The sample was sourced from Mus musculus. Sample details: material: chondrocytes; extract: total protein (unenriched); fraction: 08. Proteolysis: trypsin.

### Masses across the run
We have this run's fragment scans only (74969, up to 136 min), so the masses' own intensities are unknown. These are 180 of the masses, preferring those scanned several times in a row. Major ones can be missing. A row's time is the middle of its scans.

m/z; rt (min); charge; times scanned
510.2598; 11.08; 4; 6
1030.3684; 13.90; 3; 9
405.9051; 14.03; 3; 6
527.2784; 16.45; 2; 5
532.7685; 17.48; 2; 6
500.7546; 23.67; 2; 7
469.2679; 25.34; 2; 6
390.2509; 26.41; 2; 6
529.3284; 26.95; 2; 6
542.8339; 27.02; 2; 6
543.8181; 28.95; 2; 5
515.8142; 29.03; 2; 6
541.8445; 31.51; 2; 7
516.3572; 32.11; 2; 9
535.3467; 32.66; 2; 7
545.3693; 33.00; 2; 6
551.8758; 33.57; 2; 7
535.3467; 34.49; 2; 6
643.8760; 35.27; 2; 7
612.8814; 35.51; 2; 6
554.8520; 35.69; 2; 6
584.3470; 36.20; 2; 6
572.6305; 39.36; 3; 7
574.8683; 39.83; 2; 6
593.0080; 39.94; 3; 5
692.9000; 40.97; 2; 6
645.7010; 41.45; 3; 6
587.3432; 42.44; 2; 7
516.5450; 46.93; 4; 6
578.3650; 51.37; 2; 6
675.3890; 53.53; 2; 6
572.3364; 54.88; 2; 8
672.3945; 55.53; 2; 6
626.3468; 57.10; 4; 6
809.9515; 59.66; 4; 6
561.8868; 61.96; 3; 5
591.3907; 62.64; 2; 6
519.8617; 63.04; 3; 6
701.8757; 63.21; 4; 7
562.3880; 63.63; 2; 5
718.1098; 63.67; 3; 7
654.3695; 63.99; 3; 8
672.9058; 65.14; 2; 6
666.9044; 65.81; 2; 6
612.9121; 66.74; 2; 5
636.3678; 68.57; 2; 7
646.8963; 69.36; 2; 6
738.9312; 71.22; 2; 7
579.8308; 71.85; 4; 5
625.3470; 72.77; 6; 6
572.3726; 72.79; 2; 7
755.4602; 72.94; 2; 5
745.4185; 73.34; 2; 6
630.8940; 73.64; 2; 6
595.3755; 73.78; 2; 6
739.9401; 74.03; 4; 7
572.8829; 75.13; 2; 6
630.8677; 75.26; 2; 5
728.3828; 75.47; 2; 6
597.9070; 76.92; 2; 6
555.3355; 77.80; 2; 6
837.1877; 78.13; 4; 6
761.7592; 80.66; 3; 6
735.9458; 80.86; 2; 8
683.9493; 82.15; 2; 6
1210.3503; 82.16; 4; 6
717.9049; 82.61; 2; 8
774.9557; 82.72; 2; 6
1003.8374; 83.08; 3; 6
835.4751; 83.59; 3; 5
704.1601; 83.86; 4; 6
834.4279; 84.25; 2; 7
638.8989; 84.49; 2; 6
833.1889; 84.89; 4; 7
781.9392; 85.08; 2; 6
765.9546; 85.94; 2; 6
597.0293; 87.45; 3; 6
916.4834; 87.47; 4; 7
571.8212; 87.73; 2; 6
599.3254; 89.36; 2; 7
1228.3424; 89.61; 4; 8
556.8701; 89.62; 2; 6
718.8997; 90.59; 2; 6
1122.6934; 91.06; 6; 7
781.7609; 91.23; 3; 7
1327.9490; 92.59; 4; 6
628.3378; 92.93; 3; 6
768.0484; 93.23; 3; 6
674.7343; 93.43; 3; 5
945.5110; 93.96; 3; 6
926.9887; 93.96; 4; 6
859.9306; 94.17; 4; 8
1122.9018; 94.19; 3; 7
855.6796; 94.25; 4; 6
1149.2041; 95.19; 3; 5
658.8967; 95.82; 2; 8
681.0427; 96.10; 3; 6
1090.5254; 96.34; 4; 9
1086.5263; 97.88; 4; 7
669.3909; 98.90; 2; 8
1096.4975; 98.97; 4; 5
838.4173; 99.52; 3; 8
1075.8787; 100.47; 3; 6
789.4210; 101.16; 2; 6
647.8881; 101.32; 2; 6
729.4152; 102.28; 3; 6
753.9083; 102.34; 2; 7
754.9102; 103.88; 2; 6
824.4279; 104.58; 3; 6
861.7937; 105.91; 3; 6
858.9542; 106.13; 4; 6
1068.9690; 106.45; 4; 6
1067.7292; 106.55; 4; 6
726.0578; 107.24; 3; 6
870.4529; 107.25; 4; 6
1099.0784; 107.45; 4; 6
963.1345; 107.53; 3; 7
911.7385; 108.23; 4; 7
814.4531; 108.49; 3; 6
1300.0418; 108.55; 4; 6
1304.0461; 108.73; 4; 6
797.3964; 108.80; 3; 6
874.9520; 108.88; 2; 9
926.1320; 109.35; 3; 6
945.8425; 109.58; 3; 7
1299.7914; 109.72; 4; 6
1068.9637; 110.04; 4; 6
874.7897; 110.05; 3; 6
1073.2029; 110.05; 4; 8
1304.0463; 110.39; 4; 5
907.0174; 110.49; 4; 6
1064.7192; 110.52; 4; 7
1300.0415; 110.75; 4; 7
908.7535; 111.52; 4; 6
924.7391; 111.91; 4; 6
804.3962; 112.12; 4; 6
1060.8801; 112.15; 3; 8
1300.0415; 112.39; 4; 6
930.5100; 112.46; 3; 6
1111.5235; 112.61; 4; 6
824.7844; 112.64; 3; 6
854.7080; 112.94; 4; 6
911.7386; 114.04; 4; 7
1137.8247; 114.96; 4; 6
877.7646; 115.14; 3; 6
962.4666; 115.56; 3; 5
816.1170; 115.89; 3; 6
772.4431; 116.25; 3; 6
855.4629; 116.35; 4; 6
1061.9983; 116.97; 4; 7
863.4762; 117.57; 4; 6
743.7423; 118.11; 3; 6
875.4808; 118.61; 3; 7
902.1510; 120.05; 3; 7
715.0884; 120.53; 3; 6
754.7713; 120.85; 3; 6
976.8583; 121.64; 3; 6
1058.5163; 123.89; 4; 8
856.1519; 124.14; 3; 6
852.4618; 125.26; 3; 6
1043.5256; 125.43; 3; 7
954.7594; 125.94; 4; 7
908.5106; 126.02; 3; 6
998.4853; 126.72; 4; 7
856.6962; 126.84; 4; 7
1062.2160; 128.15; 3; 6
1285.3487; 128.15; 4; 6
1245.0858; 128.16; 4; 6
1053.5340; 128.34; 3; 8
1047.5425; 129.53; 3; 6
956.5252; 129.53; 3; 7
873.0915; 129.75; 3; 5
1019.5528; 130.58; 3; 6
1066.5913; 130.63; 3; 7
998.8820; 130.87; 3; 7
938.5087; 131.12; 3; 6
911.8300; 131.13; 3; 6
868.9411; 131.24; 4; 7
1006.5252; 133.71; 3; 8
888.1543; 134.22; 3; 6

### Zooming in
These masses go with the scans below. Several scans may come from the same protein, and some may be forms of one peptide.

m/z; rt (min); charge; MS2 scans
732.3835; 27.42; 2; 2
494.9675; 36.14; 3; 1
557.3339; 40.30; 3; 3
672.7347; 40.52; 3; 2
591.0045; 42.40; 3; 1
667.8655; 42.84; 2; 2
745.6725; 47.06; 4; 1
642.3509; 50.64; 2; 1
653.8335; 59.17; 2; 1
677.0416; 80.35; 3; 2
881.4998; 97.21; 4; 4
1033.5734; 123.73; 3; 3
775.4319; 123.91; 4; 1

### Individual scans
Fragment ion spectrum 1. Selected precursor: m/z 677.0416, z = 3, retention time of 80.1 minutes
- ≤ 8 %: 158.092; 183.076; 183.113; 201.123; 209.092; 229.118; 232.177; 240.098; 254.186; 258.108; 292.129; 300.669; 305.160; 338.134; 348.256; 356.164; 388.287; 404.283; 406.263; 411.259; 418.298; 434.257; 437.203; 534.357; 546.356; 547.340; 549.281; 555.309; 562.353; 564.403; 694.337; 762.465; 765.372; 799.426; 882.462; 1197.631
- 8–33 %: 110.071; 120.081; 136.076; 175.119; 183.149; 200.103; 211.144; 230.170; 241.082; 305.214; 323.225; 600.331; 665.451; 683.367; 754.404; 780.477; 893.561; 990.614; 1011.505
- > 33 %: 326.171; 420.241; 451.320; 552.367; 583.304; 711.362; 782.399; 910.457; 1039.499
Possible peptides: {"(tmtpro)-DYQAQEPLDLTK(tmtpro)": "99%"}
Protein: Cordon-bleu protein-like 1 (Cobll1, Q3UMF0)
Matched peaks: imm Y = 136.08, int(PL-CO) = 183.15, int(QA) = 200.10, int(LD-CO) = 201.12, int(PL) = 211.14, int(LD) = 229.12, int(QE-H2O) = 240.10, int(QE) = 258.11, int(YQ) = 292.13, intact tag = 305.21, int(PLD) = 326.17, b1 = 420.24, y1 = 451.32, y2-H2O = 534.36, y2 = 552.37, a2 = 555.31, b2 = 583.30, y3 = 665.45, a3 = 683.37, b3-NH3 = 694.34, b3 = 711.36, a4 = 754.40, y4-H2O = 762.47, b4-NH3 = 765.37, y4 = 780.48, b4 = 782.40, a5 = 882.46, y5 = 893.56, b5 = 910.46, y6 = 990.61, a6 = 1011.51, b6 = 1039.50

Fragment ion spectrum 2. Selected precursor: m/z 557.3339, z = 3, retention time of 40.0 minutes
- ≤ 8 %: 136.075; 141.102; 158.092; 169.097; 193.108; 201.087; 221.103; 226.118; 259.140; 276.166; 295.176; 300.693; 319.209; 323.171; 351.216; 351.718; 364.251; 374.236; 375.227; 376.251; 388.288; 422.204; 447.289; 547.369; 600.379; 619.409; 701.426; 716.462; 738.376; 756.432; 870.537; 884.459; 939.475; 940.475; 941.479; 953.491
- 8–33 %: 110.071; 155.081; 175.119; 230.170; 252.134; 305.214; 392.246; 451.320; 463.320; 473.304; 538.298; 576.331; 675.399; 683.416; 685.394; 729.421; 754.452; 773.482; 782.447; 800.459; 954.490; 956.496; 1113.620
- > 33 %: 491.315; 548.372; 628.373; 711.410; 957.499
Possible peptides: {"(tmtpro)-SVHTAPGPAPK(tmtpro)": "99%"}
Protein: Cordon-bleu protein-like 1 (Cobll1, Q3UMF0)
Matched peaks: imm H = 110.07, int(AP-CO) = 141.10, int(PG) = 155.08, int(AP) = 169.10, int(APG) = 226.12, int(PGP) = 252.13, intact tag = 305.21, int(APGP) = 323.17, a1 = 364.25, b1 = 392.25, y1 = 451.32, a2 = 463.32, b2-H2O = 473.30, b2 = 491.32, y2 = 548.37, a3 = 600.38, y3 = 619.41, b3 = 628.37, a4 = 701.43, b4-H2O = 711.41, y4 = 716.46, b4 = 729.42, y5 = 773.48, b5-H2O = 782.45, b5 = 800.46, y6 = 870.54

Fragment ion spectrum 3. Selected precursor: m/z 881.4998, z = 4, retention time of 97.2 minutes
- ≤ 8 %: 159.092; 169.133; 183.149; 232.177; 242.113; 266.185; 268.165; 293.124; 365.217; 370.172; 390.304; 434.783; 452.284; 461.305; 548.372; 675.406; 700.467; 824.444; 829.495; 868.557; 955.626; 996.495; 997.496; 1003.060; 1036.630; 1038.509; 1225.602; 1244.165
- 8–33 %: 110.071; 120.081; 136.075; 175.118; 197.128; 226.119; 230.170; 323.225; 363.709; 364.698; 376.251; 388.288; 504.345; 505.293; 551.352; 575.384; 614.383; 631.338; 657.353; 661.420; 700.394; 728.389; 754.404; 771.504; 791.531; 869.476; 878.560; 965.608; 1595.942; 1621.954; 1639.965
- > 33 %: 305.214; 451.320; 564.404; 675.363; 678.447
Possible peptides: {"(tmtpro)-AETS(ph)PPPVAAK(tmtpro)PVALPGSQGTSLNLK(tmtpro)": "75%", "(tmtpro)-AET(ph)SPPPVAAK(tmtpro)PVALPGSQGTSLNLK(tmtpro)": "10%"}
Too few site-determining ions to place the modification firmly.
Protein: Cordon-bleu protein-like 1 (Cobll1, Q3UMF0)
Matched peaks under the best match: int(PV-CO) = 169.13, int(PV) = 197.13, int(PGS) = 242.11, int(PVA) = 268.17, intact tag = 305.21, int(PPVA) = 365.22, int(PGSQ) = 370.17, b1 = 376.25, y1 = 451.32, int(AK(tmtpro)) = 504.35, b2 = 505.29, y2 = 564.40, int(AAK(tmtpro)) = 575.38, y3-NH3 = 661.42, b4-H3PO4 = 675.36, y3 = 678.45, int(AK(tmtpro)PV) = 700.47, int(PVAAK(tmtpro)) = 771.50, y4 = 791.53, int(PPVAAK(tmtpro)) = 868.56, b11^2+ = 869.48, y5 = 878.56, b14^2+ = 1003.06, y7 = 1036.63, b11-H3PO4 = 1639.97

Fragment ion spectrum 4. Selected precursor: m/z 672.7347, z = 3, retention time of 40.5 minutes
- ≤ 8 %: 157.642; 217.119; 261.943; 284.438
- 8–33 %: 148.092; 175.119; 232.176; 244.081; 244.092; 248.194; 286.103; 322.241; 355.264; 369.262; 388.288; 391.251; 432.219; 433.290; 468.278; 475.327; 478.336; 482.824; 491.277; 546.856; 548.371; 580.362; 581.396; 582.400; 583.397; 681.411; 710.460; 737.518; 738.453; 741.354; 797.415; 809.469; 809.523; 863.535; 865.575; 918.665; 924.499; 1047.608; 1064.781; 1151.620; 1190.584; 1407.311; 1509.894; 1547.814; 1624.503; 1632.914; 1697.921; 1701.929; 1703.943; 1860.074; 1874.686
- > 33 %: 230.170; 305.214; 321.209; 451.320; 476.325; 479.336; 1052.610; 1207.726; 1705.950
Possible peptides: {"(tmtpro)-K(tmtpro)QVQDQTEK(tmtpro)": "99%"}
Protein: Prothrombin (F2, P00735, Bos taurus), a common contaminant
Matched peaks: intact tag = 305.21, b1^2+ = 369.26, b2^2+ = 433.29, y1 = 451.32, b3^2+ = 482.82, b4^2+ = 546.86, y2 = 580.36, y3 = 681.41, b1 = 737.52, y4 = 809.47, b2 = 865.58, y5 = 924.50, y7 = 1151.62, b5 = 1207.73

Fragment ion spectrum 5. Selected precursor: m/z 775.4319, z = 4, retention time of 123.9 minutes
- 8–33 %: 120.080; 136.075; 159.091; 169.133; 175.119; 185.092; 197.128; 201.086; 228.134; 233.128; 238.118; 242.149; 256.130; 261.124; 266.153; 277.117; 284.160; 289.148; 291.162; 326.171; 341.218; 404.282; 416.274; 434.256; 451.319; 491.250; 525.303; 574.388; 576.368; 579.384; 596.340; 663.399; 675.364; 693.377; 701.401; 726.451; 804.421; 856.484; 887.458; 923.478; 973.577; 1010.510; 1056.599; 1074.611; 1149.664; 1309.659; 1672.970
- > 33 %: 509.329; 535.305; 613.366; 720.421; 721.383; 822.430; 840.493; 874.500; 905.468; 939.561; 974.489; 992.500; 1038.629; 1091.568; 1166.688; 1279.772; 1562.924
Possible peptides: {"(tmtpro)-ETWTTSVAEVQPSVLQVVNLPLVER": "99%"}
Protein: Prothrombin (F2, P00735, Bos taurus), a common contaminant
Matched peaks: imm W = 159.09, y1 = 175.12, int(PS) = 185.09, int(AE) = 201.09, int(VQ) = 228.13, int(LQ) = 242.15, int(PSV) = 284.16, int(VLQ) = 341.22, b1 = 434.26, int(PSVLQ) = 525.30, b2 = 535.31, y5-NH3 = 596.34, y5 = 613.37, b3 = 721.38, y6 = 726.45, b4-H2O = 804.42, b4 = 822.43, y7 = 840.49, b5-H2O = 905.47, b5 = 923.48, y8 = 939.56, b6-H2O = 992.50, b6 = 1010.51, y9 = 1038.63, b7-H2O = 1091.57, y10-NH3 = 1149.66, y10 = 1166.69, y11 = 1279.77, b9 = 1309.66, y14 = 1562.92, y15-H2O = 1672.97

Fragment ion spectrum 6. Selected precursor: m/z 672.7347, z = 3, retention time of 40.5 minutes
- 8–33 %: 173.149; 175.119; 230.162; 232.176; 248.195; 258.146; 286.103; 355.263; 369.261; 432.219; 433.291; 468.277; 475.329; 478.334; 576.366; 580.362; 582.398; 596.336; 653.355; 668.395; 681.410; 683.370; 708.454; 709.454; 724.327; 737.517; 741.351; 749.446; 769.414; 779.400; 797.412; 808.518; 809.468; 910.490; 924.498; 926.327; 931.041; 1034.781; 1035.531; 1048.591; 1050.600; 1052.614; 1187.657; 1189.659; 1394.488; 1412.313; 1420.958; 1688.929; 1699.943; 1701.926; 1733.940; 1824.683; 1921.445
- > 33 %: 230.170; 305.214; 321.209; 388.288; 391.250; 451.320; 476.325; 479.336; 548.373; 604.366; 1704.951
The same precursor as scan 4 and at about the same time. The peaks in common include scan 4's b1, b1^2+, b2^2+, y1, y2, y3, y4 and y5.
Possible peptides: {"(tmtpro)-K(tmtpro)QVQDQTEK(tmtpro)": "99%"}
Protein: Prothrombin (F2, P00735, Bos taurus), a common contaminant
Matched peaks: intact tag = 305.21, b1^2+ = 369.26, b2^2+ = 433.29, y1 = 451.32, y2 = 580.36, b5^2+ = 604.37, b6^2+ = 668.40, y3 = 681.41, b1 = 737.52, y4 = 809.47, y5 = 924.50, y6-NH3 = 1035.53

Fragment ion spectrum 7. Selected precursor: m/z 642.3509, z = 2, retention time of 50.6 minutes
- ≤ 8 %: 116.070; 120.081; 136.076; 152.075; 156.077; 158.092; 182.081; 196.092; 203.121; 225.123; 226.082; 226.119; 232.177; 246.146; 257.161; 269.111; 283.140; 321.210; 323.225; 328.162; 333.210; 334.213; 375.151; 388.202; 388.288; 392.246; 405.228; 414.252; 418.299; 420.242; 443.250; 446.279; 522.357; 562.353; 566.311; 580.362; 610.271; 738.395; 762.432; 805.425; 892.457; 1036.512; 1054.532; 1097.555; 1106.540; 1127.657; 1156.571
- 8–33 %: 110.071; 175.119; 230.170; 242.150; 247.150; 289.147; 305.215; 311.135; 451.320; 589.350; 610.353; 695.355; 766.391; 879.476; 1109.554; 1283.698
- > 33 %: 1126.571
Possible peptides: {"(tmtpro)-SSSEAIMVR": "99%"}
Protein: Cordon-bleu protein-like 1 (Cobll1, Q3UMF0)
Matched peaks: y1-NH3 = 158.09, y1 = 175.12, y2-NH3 = 257.16, intact tag = 305.22, int(SSEA) = 375.15, y3-NH3 = 388.20, b1 = 392.25, y3 = 405.23, b3 = 566.31, y5 = 589.35, b4 = 695.36, a5 = 738.40, b5 = 766.39, y7 = 805.43, b6 = 879.48, y8 = 892.46, parent = 1283.70

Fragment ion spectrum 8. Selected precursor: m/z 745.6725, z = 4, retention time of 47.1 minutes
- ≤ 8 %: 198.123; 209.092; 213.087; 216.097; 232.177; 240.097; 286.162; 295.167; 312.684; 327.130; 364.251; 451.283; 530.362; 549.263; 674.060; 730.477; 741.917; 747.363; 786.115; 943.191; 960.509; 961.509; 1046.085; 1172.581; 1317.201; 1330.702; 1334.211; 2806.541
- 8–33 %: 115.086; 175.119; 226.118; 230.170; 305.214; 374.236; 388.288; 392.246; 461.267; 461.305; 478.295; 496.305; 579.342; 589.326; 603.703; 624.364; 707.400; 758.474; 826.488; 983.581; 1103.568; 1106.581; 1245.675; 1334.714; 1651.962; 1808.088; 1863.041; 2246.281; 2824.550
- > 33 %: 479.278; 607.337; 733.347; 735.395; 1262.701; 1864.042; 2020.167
Possible peptides: {"(tmtpro)-SSQQPQPDLK(tmtpro)PK(tmtpro)PSSGTER": "99%"}
Protein: Cordon-bleu protein-like 1 (Cobll1, Q3UMF0)
Matched peaks: y1 = 175.12, int(QP-CO) = 198.12, int(PD) = 213.09, int(SQ) = 216.10, int(QP) = 226.12, intact tag = 305.21, a1 = 364.25, b1 = 392.25, a2 = 451.28, b2-H2O = 461.27, b2 = 479.28, int(K(tmtpro)P) = 530.36, y5 = 549.26, a3 = 579.34, b3-H2O = 589.33, b3 = 607.34, y13^3+ = 674.06, a4 = 707.40, y7 = 733.35, b4 = 735.40, int(PDLK(tmtpro)) = 758.47, b6 = 960.51, b6 M+1 = 961.51, int(PQPDLK(tmtpro)) = 983.58, b8 = 1172.58, y9-NH3 = 1245.68, y9 = 1262.70, y11 = 1808.09, y13 = 2020.17

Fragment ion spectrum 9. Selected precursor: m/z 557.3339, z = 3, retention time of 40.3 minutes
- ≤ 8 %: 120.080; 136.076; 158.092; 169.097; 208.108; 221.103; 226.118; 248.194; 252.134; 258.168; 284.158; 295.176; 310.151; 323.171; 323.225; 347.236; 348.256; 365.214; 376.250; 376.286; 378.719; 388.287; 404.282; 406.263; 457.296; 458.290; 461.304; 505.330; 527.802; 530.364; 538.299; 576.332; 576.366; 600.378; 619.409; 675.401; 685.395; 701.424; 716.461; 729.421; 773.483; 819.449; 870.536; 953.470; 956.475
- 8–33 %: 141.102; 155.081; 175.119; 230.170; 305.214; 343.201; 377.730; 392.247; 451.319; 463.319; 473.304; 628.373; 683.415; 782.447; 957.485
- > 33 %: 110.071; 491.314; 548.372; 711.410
The same precursor as scan 2 and at about the same time. Recurring here: scan 2's b3, b4, y1, y2, y3, y4, y5 and y6.
Possible peptides: {"(tmtpro)-SVHTAPGPAPK(tmtpro)": "99%"}
Protein: Cordon-bleu protein-like 1 (Cobll1, Q3UMF0)
Matched peaks: imm H = 110.07, int(AP-CO) = 141.10, int(PG) = 155.08, int(AP) = 169.10, int(APG) = 226.12, int(PGP) = 252.13, intact tag = 305.21, int(HTA) = 310.15, int(APGP) = 323.17, b4^2+ = 365.21, b1 = 392.25, y1 = 451.32, a2 = 463.32, b2-H2O = 473.30, b2 = 491.31, y2-H2O = 530.36, y2 = 548.37, a3 = 600.38, y3 = 619.41, b3 = 628.37, a4 = 701.42, b4-H2O = 711.41, y4 = 716.46, b4 = 729.42, y5 = 773.48, b5-H2O = 782.45, y6 = 870.54

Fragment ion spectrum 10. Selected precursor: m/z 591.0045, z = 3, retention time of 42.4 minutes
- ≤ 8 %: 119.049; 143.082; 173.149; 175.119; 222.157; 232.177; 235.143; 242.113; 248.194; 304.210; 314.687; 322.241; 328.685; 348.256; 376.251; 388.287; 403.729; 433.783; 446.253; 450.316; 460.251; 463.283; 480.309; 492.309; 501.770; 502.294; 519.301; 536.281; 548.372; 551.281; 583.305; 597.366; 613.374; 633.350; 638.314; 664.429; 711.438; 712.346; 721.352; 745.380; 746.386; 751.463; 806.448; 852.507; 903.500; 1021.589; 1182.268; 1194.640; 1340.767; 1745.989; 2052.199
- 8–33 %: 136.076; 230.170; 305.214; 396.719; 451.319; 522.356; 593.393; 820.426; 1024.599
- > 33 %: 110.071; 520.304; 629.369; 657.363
Possible peptides: {"(tmtpro)-ASGHYVTSAAAK(tmtpro)": "99%"}
Protein: Cordon-bleu protein-like 1 (Cobll1, Q3UMF0)
Matched peaks: imm H = 110.07, imm Y = 136.08, int(AA) = 143.08, intact tag = 305.21, a1 = 348.26, b1 = 376.25, y1 = 451.32, b6^2+ = 460.25, b2 = 463.28, a3 = 492.31, b7-H2O^2+ = 501.77, b3-H2O = 502.29, b3 = 520.30, y2 = 522.36, y3 = 593.39, a4 = 629.37, b4 = 657.36, y4 = 664.43, y5 = 751.46, b5 = 820.43, y6 = 852.51

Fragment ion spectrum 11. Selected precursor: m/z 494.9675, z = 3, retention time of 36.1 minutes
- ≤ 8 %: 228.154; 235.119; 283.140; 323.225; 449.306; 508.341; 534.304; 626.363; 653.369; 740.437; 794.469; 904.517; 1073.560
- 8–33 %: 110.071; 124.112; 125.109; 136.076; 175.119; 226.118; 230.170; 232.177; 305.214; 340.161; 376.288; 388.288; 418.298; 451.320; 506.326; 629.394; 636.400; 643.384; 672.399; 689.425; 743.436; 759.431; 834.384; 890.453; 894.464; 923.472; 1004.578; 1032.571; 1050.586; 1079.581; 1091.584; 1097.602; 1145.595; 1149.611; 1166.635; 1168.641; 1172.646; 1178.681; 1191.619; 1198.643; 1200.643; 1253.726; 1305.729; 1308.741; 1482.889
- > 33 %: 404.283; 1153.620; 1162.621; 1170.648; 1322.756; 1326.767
Possible peptides: {"(tmtpro)-IRDSAGQK(tmtpro)": "90%"}
Protein: 6-phosphogluconate dehydrogenase, decarboxylating (Pgd, Q9DCD0)
Matched peaks: intact tag = 305.21, b1 = 418.30, y1 = 451.32, y3 = 636.40, b3-NH3 = 672.40, b3 = 689.43, b4-NH3 = 759.43, y5 = 794.47, b6 = 904.52, a7 = 1004.58, b7 = 1032.57, parent = 1482.89

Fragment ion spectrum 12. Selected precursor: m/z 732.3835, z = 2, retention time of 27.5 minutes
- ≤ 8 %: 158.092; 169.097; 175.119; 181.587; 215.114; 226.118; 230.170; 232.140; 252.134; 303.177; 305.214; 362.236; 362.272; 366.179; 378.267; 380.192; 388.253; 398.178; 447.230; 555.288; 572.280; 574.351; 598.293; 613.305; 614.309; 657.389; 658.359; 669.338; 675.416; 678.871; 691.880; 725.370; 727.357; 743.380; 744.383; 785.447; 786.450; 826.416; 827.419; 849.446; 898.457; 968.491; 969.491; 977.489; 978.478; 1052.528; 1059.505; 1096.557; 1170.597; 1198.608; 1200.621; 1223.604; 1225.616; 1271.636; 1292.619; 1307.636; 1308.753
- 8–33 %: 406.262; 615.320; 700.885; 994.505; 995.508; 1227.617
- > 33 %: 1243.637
Possible peptides: {"(tmtpro)-TPAM(ox)QPAGSAGR": "99%"}
Protein: a variant or close relative of Cordon-bleu protein-like 1 (Cobll1, Q3UMF0)
Matched peaks: y1-NH3 = 158.09, y1 = 175.12, y2-NH3 = 215.11, int(PAG) = 226.12, y2 = 232.14, y3 = 303.18, intact tag = 305.21, a1 = 378.27, b1 = 406.26, y5 = 447.23, b3 = 574.35, y7-NH3 = 598.29, y7 = 615.32, b4-CH4SO = 657.39, y8-H2O = 725.37, y8 = 743.38, b5-CH4SO = 785.45, y9-CH4SO = 826.42, b5 = 849.45, y11-CH4SO = 994.51, b11-H2O = 1271.64

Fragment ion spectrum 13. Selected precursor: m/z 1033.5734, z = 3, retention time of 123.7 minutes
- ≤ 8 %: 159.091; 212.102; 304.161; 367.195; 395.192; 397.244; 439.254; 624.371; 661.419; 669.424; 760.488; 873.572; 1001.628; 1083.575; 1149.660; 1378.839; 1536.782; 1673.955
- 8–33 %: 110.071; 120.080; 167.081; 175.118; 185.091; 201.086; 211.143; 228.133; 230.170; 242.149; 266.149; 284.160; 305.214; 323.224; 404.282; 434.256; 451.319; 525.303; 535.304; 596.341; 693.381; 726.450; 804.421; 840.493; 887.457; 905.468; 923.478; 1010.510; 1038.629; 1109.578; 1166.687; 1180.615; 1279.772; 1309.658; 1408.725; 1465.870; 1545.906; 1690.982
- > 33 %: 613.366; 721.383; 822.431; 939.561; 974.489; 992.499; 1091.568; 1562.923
Same neutral mass as scan 5, at another charge and at about the same time. Recurring here: scan 5's y5, y6, y7, y8, y9, y10, y11 and y14.
Possible peptides: {"(tmtpro)-ETWTTSVAEVQPSVLQVVNLPLVER": "99%"}
Protein: Prothrombin (F2, P00735, Bos taurus), a common contaminant
Matched peaks: imm W = 159.09, int(PS-H2O) = 167.08, y1 = 175.12, int(PS) = 185.09, int(AE) = 201.09, int(LP) = 211.14, int(VQ) = 228.13, int(LQ) = 242.15, int(PSV-H2O) = 266.15, int(PSV) = 284.16, y2 = 304.16, intact tag = 305.21, int(PSVL) = 397.24, b1 = 434.26, int(PLVE) = 439.25, int(PSVLQ) = 525.30, b2 = 535.30, y5-NH3 = 596.34, y5 = 613.37, int(PSVLQV) = 624.37, b3 = 721.38, y6 = 726.45, b4-H2O = 804.42, b4 = 822.43, y7 = 840.49, b5-H2O = 905.47, b5 = 923.48, y8 = 939.56, b6-H2O = 992.50, b6 = 1010.51, y9 = 1038.63, b7-H2O = 1091.57, b7 = 1109.58, y10-NH3 = 1149.66, y10 = 1166.69, b8 = 1180.62, y11 = 1279.77, b9 = 1309.66, y12 = 1378.84, b10 = 1408.73, y13 = 1465.87, b11 = 1536.78, y14-NH3 = 1545.91, y14 = 1562.92, y15-NH3 = 1673.96, y15 = 1690.98

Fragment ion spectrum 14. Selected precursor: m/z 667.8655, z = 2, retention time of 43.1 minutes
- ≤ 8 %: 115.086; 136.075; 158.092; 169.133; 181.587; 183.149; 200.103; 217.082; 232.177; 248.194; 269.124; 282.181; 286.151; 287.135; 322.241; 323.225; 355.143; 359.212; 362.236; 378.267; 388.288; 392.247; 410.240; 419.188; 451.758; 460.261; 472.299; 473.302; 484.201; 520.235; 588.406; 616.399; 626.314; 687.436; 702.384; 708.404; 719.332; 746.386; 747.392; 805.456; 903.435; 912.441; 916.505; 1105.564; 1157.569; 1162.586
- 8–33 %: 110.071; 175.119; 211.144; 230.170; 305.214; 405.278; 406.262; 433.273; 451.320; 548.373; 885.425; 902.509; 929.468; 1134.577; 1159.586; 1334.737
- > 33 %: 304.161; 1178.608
Possible peptides: {"(tmtpro)-TPLAQTDER": "99%"}
Protein: Cordon-bleu protein-like 1 (Cobll1, Q3UMF0)
Matched peaks: y1-NH3 = 158.09, y1 = 175.12, int(PLA) = 282.18, y2-H2O = 286.15, y2-NH3 = 287.14, y2 = 304.16, intact tag = 305.21, a1 = 378.27, b1 = 406.26, int(PLAQ) = 410.24, y3 = 419.19, y4 = 520.24, a3 = 588.41, b3 = 616.40, int(PLAQTD) = 626.31, b4 = 687.44, y6 = 719.33, y8-NH3 = 912.44, y8 = 929.47

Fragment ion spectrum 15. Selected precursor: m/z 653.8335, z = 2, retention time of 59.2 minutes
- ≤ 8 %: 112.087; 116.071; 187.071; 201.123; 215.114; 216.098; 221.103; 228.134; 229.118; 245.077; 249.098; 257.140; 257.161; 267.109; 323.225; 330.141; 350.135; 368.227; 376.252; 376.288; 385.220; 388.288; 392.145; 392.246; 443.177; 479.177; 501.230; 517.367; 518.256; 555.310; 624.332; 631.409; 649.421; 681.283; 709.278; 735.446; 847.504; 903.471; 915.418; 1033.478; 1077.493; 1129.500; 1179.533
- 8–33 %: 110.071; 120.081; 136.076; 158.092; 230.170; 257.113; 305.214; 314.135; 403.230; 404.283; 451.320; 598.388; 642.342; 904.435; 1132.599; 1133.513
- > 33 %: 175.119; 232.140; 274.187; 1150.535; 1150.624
Possible peptides: {"(tmtpro)-SYSFDEVR": "99%"}
Protein: Nicotinamide phosphoribosyltransferase (Nampt, Q99KQ4)
Matched peaks: imm R-NH3 = 112.09, imm F = 120.08, imm Y = 136.08, y1-NH3 = 158.09, y1 = 175.12, y2-NH3 = 257.16, y2 = 274.19, intact tag = 305.21, int(SFD) = 350.14, y3-H2O = 385.22, int(FDE) = 392.15, b1 = 392.25, y3 = 403.23, int(SFDE) = 479.18, y4-NH3 = 501.23, y4 = 518.26, b2 = 555.31, b3-H2O = 624.33, b3 = 642.34, b5 = 904.44, y7 = 915.42, b6 = 1033.48

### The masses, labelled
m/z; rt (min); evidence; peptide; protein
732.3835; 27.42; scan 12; (tmtpro)-TPAM(ox)QPAGSAGR; a variant or close relative of Cobll1
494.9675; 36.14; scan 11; (tmtpro)-IRDSAGQK(tmtpro); Pgd
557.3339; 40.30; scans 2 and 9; (tmtpro)-SVHTAPGPAPK(tmtpro); Cobll1
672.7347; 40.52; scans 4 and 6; (tmtpro)-K(tmtpro)QVQDQTEK(tmtpro); F2 of Bos taurus, a contaminant
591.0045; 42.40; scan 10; (tmtpro)-ASGHYVTSAAAK(tmtpro); Cobll1
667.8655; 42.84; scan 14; (tmtpro)-TPLAQTDER; Cobll1
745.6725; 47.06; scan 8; (tmtpro)-SSQQPQPDLK(tmtpro)PK(tmtpro)PSSGTER; Cobll1
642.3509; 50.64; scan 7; (tmtpro)-SSSEAIMVR; Cobll1
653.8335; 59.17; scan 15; (tmtpro)-SYSFDEVR; Nampt
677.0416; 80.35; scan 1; (tmtpro)-DYQAQEPLDLTK(tmtpro); Cobll1
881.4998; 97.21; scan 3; (tmtpro)-AETS(ph)PPPVAAK(tmtpro)PVALPGSQGTSLNLK(tmtpro) (site uncertain); Cobll1
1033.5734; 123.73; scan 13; (tmtpro)-ETWTTSVAEVQPSVLQVVNLPLVER; F2 of Bos taurus, a contaminant
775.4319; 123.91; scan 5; (tmtpro)-ETWTTSVAEVQPSVLQVVNLPLVER; F2 of Bos taurus, a contaminant

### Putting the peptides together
- Scans 1, 2, 3, 7, 8, 9, 10, 12 and 14: 8 peptides of Cordon-bleu protein-like 1 (Cobll1, Q3UMF0) or of its close relatives.
- Scans 4, 5, 6 and 13: 2 peptides of Prothrombin (F2, P00735, Bos taurus), a common contaminant. These scans cover residues 348-356 and 512-536 of its 625 residues.